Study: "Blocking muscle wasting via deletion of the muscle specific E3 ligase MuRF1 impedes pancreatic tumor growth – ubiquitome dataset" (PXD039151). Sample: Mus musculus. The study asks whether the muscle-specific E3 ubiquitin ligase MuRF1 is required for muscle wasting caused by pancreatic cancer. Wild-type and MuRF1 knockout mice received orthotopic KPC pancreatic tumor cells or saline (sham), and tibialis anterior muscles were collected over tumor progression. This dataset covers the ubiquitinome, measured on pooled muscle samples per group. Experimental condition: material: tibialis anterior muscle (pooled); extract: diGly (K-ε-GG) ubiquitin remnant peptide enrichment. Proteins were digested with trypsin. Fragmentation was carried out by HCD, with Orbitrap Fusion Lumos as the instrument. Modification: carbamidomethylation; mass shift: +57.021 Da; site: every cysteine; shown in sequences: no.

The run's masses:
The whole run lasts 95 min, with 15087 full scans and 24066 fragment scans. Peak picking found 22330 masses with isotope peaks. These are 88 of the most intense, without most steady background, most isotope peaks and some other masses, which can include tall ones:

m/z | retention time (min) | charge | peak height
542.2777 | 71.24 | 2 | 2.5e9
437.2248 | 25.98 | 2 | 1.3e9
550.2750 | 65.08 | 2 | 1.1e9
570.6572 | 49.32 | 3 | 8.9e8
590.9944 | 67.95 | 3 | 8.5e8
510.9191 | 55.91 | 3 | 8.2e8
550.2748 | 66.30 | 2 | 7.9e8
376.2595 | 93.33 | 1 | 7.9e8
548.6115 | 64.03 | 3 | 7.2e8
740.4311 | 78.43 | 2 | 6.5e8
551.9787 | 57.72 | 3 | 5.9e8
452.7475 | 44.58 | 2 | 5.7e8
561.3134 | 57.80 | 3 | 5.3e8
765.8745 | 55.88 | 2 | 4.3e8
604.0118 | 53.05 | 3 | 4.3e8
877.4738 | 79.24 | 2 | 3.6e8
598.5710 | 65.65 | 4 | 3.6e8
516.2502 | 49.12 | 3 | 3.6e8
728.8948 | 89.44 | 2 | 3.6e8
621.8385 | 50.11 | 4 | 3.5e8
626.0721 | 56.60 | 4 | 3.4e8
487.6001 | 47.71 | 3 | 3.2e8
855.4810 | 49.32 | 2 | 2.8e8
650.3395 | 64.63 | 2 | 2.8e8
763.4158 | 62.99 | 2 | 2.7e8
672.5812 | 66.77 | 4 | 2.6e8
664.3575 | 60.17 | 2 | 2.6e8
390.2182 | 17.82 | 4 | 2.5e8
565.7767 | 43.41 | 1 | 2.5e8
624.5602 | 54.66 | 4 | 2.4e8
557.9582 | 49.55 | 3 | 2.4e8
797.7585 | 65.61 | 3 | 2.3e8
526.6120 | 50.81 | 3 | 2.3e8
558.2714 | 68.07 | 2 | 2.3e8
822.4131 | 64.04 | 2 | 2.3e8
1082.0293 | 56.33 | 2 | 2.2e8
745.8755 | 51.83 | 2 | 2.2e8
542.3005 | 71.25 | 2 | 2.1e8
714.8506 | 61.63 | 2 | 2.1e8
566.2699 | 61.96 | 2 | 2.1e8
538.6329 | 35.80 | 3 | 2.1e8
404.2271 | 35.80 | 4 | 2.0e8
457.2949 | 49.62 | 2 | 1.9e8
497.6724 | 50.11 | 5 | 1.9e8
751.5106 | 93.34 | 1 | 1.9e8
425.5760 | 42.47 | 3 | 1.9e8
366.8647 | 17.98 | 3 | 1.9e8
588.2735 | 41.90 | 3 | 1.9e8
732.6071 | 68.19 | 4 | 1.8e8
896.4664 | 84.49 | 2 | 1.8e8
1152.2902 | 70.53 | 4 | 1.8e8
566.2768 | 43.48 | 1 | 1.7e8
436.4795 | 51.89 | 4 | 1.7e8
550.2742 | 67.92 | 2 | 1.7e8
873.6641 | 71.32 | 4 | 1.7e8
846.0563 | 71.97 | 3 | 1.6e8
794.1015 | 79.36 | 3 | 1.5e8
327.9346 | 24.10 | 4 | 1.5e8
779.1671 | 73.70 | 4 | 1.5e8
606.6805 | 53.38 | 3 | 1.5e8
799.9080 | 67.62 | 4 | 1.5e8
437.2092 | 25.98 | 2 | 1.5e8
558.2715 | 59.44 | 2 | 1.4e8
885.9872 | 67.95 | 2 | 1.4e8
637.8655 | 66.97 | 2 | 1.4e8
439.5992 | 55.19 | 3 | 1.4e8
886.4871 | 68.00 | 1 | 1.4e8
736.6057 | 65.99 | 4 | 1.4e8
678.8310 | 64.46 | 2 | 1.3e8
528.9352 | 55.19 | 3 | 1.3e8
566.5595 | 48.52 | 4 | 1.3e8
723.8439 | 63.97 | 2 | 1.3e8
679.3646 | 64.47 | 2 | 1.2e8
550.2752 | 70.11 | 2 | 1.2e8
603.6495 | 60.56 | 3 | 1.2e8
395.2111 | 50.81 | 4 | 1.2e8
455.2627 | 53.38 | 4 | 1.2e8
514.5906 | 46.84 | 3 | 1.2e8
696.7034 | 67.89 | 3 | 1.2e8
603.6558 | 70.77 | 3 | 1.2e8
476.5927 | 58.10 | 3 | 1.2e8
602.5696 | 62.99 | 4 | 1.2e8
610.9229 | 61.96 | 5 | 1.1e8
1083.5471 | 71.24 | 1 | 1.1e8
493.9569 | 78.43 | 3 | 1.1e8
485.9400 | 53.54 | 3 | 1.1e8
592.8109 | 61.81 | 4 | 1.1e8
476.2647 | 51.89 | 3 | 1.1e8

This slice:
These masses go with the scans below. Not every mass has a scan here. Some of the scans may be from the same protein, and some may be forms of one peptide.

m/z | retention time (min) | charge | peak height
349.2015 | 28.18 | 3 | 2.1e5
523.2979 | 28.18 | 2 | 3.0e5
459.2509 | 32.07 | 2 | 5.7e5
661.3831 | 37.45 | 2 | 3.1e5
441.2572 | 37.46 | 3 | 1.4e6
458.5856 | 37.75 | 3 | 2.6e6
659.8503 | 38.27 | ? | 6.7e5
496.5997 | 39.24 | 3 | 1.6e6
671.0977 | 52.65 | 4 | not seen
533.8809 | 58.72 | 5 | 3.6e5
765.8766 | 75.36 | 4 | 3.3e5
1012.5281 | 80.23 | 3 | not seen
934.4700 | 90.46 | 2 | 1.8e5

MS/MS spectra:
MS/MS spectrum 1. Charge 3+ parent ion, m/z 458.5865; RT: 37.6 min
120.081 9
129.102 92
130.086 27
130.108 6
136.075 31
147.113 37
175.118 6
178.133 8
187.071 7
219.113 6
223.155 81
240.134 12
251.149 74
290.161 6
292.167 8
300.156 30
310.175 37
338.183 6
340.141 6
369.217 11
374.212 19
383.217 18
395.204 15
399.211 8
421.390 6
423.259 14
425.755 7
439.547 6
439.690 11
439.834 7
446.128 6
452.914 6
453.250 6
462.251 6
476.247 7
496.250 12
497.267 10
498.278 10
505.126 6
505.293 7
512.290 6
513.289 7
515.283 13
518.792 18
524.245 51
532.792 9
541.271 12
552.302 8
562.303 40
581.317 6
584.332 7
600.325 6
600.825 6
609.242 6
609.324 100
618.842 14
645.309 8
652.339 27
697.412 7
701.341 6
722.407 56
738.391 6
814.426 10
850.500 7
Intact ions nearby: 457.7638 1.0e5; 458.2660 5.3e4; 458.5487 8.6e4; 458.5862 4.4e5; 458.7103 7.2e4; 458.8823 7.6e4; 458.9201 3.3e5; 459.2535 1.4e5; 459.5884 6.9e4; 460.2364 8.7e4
Peak assignments: {"147.113": "y1+ +K", "310.175": "y2+ +Y", "423.259": "y3+ +L", "552.302": "y4+ +E", "609.324": "y5+ +G", "722.407": "y6+ +L", "850.500": "y7+ +K", "425.755": "y7++", "518.792": "y9++ +GE", "562.303": "y10++ +S", "618.842": "y11++ +I", "251.149": "b2+ +HI", "338.183": "b3+ +S", "395.204": "b4+ +G", "524.245": "b5+ +E", "652.339": "b6+ +K", "383.217": "b7++ +L", "476.247": "b9++ +GE", "532.792": "b10++ +L", "129.102": "y1-H2O+", "130.086": "y1-NH3+", "292.167": "y2-H2O+", "374.212": "b7-H2O++", "223.155": "a2+", "496.250": "a5+", "452.914": "precursor-NH3+++", "187.071": "int. GE", "300.156": "int. LGE", "136.075": "immonium Y", "453.250": "precursor-NH3+++ isotope"}
ID: HISGEKLGELYK (0.99)
From: Beta-enolase (Eno3, P21550)

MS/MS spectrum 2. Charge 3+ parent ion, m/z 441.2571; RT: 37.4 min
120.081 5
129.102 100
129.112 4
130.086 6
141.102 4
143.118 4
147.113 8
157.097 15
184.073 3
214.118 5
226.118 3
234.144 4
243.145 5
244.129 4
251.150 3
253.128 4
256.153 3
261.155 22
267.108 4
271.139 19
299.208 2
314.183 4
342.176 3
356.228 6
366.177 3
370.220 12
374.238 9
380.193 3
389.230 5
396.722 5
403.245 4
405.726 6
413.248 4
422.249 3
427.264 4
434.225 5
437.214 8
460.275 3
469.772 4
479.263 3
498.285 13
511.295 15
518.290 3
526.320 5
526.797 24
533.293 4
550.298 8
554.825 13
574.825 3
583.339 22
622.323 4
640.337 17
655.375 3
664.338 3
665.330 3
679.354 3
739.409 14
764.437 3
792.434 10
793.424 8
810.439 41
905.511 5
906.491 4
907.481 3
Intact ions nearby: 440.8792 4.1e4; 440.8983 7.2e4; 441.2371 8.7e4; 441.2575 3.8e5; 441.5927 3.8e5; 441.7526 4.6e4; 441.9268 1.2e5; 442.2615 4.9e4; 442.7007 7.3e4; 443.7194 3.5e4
Peak assignments: {"147.113": "y1+ +K", "261.155": "y2+ +N", "374.238": "y3+ +I", "511.295": "y4+ +H", "256.153": "y4++", "640.337": "y5+ +E", "739.409": "y6+ +V", "810.439": "y7+ +A", "405.726": "y7++", "526.797": "y8++ +K[GG]", "583.339": "y9++ +L", "389.230": "y9+++", "422.249": "y10+++ +V", "157.097": "b2+ +GV", "130.086": "y1-NH3+", "243.145": "y2-H2O+", "244.129": "y2-NH3+", "356.228": "y3-H2O+", "792.434": "y7-H2O+", "793.424": "y7-NH3+", "396.722": "y7-H2O++", "574.825": "y9-NH3++", "129.102": "a2+", "251.150": "int. HI", "267.108": "int. EH", "314.183": "int. K[GG]A", "366.177": "int. VEH", "380.193": "int. EHI", "413.248": "int. K[GG]AV", "427.264": "int. LK[GG]A", "437.214": "int. AVEH", "479.263": "int. VEHI"}
ID: GVLK[GG]AVEHINK (0.99)
From: Beta-enolase (Eno3, P21550)

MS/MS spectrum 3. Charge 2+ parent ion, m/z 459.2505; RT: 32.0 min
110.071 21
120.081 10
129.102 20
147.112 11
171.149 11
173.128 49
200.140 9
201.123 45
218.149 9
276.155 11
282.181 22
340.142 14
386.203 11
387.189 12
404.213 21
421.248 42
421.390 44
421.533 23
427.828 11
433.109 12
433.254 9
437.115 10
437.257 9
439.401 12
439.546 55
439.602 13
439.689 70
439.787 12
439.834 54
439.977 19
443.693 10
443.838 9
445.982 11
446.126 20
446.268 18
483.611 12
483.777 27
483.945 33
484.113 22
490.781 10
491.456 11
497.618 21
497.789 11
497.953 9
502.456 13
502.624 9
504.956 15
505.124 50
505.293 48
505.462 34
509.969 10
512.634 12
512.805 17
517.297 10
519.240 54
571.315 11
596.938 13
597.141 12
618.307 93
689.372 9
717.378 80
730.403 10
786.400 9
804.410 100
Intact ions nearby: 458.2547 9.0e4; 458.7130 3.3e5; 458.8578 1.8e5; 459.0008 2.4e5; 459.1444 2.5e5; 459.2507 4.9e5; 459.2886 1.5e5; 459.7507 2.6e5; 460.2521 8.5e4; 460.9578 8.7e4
Peak assignments: {"147.112": "y1+ +K", "276.155": "y2+ +E", "404.213": "y3+ +Q", "519.240": "y4+ +D", "618.307": "y5+ +V", "717.378": "y6+ +V", "804.410": "y7+ +S", "201.123": "b2+ +LS", "129.102": "y1-H2O+", "386.203": "y3-H2O+", "387.189": "y3-NH3+", "786.400": "y7-H2O+", "282.181": "b3-H2O+", "173.128": "a2+"}
ID: LSVVDQEK (0.99)
From: Beta-enolase (Eno3, P21550)

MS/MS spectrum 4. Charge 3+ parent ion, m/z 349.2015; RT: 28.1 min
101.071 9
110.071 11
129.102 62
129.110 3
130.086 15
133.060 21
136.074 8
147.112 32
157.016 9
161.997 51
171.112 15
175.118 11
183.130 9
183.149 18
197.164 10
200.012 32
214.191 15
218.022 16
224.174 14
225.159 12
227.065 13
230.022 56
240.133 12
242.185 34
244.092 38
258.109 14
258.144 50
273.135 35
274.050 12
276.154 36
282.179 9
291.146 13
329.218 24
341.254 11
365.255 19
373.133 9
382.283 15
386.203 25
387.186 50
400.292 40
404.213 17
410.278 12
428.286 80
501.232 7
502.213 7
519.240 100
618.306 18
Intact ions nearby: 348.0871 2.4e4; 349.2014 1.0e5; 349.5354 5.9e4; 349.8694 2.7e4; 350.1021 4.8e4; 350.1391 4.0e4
Against scan 3, the neutral mass is about 128.10 Da heavier. Shared peaks include scan 3's y1+, y2+, y3+, y4+ and y5+. Moved by the same mass: scan 3's b2+ to 329.218 (b3+ here).
Peak assignments: {"147.112": "y1+ +K", "276.154": "y2+ +E", "404.213": "y3+ +Q", "519.240": "y4+ +D", "618.306": "y5+ +V", "242.185": "b2+ +KL", "329.218": "b3+ +S", "428.286": "b4+ +V", "129.102": "y1-H2O+", "130.086": "y1-NH3+", "258.144": "y2-H2O+", "386.203": "y3-H2O+", "387.186": "y3-NH3+", "501.232": "y4-H2O+", "502.213": "y4-NH3+", "224.174": "b2-H2O+", "225.159": "b2-NH3+", "410.278": "b4-H2O+", "214.191": "a2+", "400.292": "a4+", "244.092": "int. DQ", "258.109": "int. QE", "373.133": "int. DQE", "101.071": "immonium Q"}
ID: KLSVVDQEK (0.99)
From: Beta-enolase (Eno3, P21550)

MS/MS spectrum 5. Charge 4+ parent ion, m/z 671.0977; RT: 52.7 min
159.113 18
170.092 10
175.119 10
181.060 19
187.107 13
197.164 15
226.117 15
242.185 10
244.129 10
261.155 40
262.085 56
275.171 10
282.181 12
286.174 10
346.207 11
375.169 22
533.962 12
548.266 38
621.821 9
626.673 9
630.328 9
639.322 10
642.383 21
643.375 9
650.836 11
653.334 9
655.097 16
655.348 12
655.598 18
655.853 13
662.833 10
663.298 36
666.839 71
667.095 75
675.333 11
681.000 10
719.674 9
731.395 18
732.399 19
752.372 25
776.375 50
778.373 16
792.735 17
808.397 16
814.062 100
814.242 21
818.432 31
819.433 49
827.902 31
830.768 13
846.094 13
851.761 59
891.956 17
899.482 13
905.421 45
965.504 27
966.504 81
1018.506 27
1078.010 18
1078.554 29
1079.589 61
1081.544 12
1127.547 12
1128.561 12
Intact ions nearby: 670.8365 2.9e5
Peak assignments: {"261.155": "y2+ +NK", "548.266": "y5+ +GTE", "663.298": "y6+ +D", "776.375": "y7+ +L", "905.421": "y8+ +E", "1018.506": "y9+ +I", "778.373": "y13++", "827.902": "y14++ +V", "891.956": "y15++ +K", "1078.010": "y18++ +DQE", "1127.547": "y19++ +V", "814.062": "y21+++ +SV", "851.761": "y22+++ +L", "242.185": "b2+ +KL", "642.383": "b6+", "899.482": "b8+ +QE", "244.129": "y2-NH3+", "655.097": "precursor-CH4SO++++", "666.839": "precursor-NH3++++", "159.113": "int. SV-CO", "187.107": "int. SV", "286.174": "int. SVV", "655.348": "precursor-CH4SO++++ isotope", "655.598": "precursor-CH4SO++++ 2nd isotope", "655.853": "precursor-CH4SO++++ 3rd isotope", "667.095": "precursor-NH3++++ isotope"}
ID: KLSVVDQEKVDKFM[Oxidation]IELDGTENK (0.99)
From: Beta-enolase (Eno3, P21550)
Probable second peptide in the scan: NM[Oxidation]LFSGTNIAAGK, charge 2, m/z 670.34; its peaks: b2+ 262.085, y3+ 275.171, y4+ 346.207, b3+ 375.169, y9+ 818.432, y10+ 965.504

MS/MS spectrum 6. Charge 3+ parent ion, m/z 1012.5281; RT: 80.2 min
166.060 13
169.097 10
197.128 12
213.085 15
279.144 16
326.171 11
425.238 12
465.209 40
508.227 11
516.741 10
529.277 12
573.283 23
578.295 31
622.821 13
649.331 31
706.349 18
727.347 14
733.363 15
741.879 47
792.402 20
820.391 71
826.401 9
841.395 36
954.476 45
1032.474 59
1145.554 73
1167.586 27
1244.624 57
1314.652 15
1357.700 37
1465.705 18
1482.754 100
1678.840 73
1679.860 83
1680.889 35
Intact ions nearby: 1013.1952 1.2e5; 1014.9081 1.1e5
Peak assignments: {"727.347": "y8+", "841.395": "y9+ +N", "954.476": "y10+ +I", "1167.586": "y12+ +NV", "1314.652": "y13+ +F", "1482.754": "y15+ +PA", "741.879": "y15++", "1678.840": "y17+ +PV", "166.060": "b1+ +[Formyl]-H", "279.144": "b2+ +I", "465.209": "b4+ +AD", "578.295": "b5+ +L", "649.331": "b6+ +A", "706.349": "b7+ +G", "820.391": "b8+ +N", "1032.474": "b10+ +PD", "516.741": "b10++", "1145.554": "b11+ +L", "573.283": "b11++", "1244.624": "b12+ +V", "622.821": "b12++", "1357.700": "b13+ +L", "1465.705": "y15-NH3+", "733.363": "y15-NH3++", "508.227": "b10-NH3++", "792.402": "a8+", "169.097": "int. PA", "197.128": "int. PV", "213.085": "int. PD", "326.171": "int. PDL", "425.238": "int. PDLV", "529.277": "int. PAFNV"}
ID: [Formyl]-HIADLAGNPDLVLPVPAFNVINGGSHAGNK (0.75); another sequence or form (0.25)
From: Beta-enolase (Eno3, P21550), if the peptide is right

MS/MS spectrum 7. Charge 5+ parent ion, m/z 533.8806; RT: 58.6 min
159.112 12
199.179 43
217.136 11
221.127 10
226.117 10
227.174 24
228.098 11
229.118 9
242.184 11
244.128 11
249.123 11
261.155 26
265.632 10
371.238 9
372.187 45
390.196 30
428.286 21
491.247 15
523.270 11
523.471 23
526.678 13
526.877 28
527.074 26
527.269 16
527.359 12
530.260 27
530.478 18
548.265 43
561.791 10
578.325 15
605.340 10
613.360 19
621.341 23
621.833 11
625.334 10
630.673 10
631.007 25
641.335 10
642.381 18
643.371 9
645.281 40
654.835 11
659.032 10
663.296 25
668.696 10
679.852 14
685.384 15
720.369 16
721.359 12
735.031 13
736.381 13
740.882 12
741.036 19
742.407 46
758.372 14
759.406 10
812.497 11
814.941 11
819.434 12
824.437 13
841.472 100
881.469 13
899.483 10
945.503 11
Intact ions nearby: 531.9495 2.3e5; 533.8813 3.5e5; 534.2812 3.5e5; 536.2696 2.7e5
Relative to scan 5, the neutral mass is about 16.00 Da lighter. The peaks in common include that scan's b2+, b6+, b8+, y2+, y5+ and y6+.
Peak assignments: {"261.155": "y2+ +NK", "390.196": "y3+ +E", "491.247": "y4+ +T", "548.265": "y5+ +G", "663.296": "y6+ +D", "242.184": "b2+ +KL", "428.286": "b4+ +SV", "527.359": "b5+ +V", "642.381": "b6+ +D", "899.483": "b8+ +QE", "621.341": "b11++ +KVD", "685.384": "b12++ +K", "824.437": "b14++ +FM", "945.503": "b16++ +IE", "630.673": "b16+++", "759.406": "b20+++", "244.128": "y2-NH3+", "372.187": "y3-H2O+", "530.260": "y5-H2O+", "265.632": "y5-H2O++", "645.281": "y6-H2O+", "758.372": "y7-H2O+", "881.469": "b8-H2O+", "530.478": "precursor-NH3^5", "229.118": "int. LD"}
ID: KLSVVDQEKVDKFMIELDGTENK (0.99)
From: Beta-enolase (Eno3, P21550)

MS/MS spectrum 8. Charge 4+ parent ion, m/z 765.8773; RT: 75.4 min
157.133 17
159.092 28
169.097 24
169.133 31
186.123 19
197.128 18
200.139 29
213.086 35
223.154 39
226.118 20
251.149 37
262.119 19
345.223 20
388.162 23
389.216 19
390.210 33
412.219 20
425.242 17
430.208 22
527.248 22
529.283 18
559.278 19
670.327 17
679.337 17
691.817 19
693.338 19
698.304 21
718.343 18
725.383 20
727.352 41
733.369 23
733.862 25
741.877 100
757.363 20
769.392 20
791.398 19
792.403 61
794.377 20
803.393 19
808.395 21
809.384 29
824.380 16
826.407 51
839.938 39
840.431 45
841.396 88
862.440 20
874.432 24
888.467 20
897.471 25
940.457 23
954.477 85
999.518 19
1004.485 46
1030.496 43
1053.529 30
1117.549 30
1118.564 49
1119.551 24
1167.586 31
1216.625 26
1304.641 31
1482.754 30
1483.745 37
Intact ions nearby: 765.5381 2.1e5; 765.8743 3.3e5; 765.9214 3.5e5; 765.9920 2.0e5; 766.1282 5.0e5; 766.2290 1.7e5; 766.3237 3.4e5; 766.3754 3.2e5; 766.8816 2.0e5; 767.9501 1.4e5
Peak assignments: no assignments
ID: unassigned

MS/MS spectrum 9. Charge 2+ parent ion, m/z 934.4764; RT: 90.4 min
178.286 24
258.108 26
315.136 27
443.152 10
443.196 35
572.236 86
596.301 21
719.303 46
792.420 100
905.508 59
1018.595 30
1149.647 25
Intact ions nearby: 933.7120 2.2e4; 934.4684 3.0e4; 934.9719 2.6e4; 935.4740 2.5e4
Peak assignments: {"596.301": "y6+", "792.420": "y8+ +PV", "905.508": "y9+ +L", "1018.595": "y10+ +I", "1149.647": "y11+ +M", "443.196": "b4+", "572.236": "b5+ +E", "719.303": "b6+ +F"}
ID: LAM[Oxidation]Q[Ammonia-loss]EFMILPVGASSFK (0.30); another sequence or form (0.70)
From: Beta-enolase (Eno3, P21550), if the peptide is right

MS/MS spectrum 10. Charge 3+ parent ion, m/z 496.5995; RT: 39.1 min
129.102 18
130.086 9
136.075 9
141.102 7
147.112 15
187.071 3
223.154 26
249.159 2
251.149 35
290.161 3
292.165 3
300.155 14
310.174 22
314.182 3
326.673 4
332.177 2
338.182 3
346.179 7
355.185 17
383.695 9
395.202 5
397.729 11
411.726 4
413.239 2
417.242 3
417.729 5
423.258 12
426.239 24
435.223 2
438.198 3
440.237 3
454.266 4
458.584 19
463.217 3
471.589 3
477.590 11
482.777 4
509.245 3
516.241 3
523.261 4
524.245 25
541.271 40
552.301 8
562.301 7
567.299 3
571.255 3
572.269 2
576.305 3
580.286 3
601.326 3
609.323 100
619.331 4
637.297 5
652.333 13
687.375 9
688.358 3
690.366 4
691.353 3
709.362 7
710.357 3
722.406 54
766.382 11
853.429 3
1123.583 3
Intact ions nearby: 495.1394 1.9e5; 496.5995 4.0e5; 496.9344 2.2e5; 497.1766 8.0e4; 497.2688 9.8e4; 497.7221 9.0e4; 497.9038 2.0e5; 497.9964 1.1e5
Relative to scan 1, this peptide measures about 114.04 Da heavier. Recurring here: scan 1's b4+, b5+, y1+, y2+, y3+, y4+, y5+ and y6+. Shifted by that mass, divided by the ion's charge: that scan's b6+ to 766.382, b7++ to 440.237, y7++ to 482.777.
Peak assignments: {"147.112": "y1+ +K", "310.174": "y2+ +Y", "423.258": "y3+ +L", "552.301": "y4+ +E", "609.323": "y5+ +G", "722.406": "y6+ +L", "482.777": "y7++ +K[GG]", "251.149": "b2+ +HI", "338.182": "b3+ +S", "395.202": "b4+ +G", "524.245": "b5+ +E", "766.382": "b6+ +K[GG]", "383.695": "b6++", "440.237": "b7++ +L", "129.102": "y1-H2O+", "130.086": "y1-NH3+", "292.165": "y2-H2O+", "567.299": "y9-NH3++", "223.154": "a2+", "187.071": "int. GE", "300.155": "int. LGE", "413.239": "int. LGEL", "463.217": "int. GELY", "516.241": "int. SGEK[GG]", "136.075": "immonium Y"}
ID: HISGEK[GG]LGELYK (0.99)
From: Beta-enolase (Eno3, P21550)

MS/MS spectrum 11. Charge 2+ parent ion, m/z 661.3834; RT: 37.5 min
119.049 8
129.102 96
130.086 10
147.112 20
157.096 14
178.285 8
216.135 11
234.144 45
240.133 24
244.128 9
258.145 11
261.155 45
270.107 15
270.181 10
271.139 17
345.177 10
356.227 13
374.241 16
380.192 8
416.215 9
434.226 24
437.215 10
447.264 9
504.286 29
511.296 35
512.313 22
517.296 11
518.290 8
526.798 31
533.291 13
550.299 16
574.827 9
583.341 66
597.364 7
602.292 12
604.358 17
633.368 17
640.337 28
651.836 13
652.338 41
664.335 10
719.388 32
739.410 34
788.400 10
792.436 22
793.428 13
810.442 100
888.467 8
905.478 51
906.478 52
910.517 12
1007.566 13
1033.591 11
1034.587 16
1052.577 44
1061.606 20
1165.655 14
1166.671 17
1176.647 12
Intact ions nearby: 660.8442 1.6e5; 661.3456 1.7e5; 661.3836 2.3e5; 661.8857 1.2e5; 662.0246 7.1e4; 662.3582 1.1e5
Same neutral mass as scan 2, in a different charge state and at about the same time. Shared peaks include that scan's y2+, y3+, y4+, y5+, y6+, y7+, y8++ and y9++.
Peak assignments: {"147.112": "y1+ +K", "261.155": "y2+ +N", "374.241": "y3+ +I", "511.296": "y4+ +H", "640.337": "y5+ +E", "739.410": "y6+ +V", "810.442": "y7+ +A", "1052.577": "y8+ +K[GG]", "526.798": "y8++", "1165.655": "y9+ +L", "583.341": "y9++", "157.096": "b2+ +GV", "270.181": "b3+ +L", "512.313": "b4+ +K[GG]", "1061.606": "b9+", "130.086": "y1-NH3+", "244.128": "y2-NH3+", "356.227": "y3-H2O+", "792.436": "y7-H2O+", "793.428": "y7-NH3+", "1034.587": "y8-H2O+", "518.290": "y8-NH3++", "574.827": "y9-NH3++", "129.102": "a2+", "380.192": "int. EHI", "437.215": "int. AVEH"}
ID: GVLK[GG]AVEHINK (0.99)
From: Beta-enolase (Eno3, P21550)
Probable second peptide in the scan: GTEKWSVVAESK, charge 2, m/z 660.84; its peaks: y2+ 234.144, b4+ 416.215, y4+ 434.226, y5+ 533.291, b5+ 602.292, y7+ 719.388

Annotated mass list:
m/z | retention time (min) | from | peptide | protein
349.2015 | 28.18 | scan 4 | KLSVVDQEK | Eno3
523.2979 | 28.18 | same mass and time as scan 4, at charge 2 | KLSVVDQEK | Eno3
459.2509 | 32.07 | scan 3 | LSVVDQEK | Eno3
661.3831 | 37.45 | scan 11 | GVLK[GG]AVEHINK | Eno3
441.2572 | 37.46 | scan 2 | GVLK[GG]AVEHINK | Eno3
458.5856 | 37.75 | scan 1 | HISGEKLGELYK | Eno3
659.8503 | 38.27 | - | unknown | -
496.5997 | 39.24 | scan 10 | HISGEK[GG]LGELYK | Eno3
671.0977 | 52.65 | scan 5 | KLSVVDQEKVDKFM[Oxidation]IELDGTENK | Eno3
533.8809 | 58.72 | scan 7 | KLSVVDQEKVDKFMIELDGTENK | Eno3
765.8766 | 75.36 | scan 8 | unknown | -
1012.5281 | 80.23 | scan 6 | [Formyl]-HIADLAGNPDLVLPVPAFNVINGGSHAGNK (uncertain) | Eno3, if the peptide is right
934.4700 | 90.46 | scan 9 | LAM[Oxidation]Q[Ammonia-loss]EFMILPVGASSFK (only a guess) | Eno3, if the peptide is right

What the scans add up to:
- Scans 1, 2, 3, 4, 5, 7, 10 and 11: 5 peptides of Beta-enolase (Eno3, P21550). These scans cover residues 61-71, 81-103 and 270-281 of its 434 residues. Scans 6 and 9 may belong here too.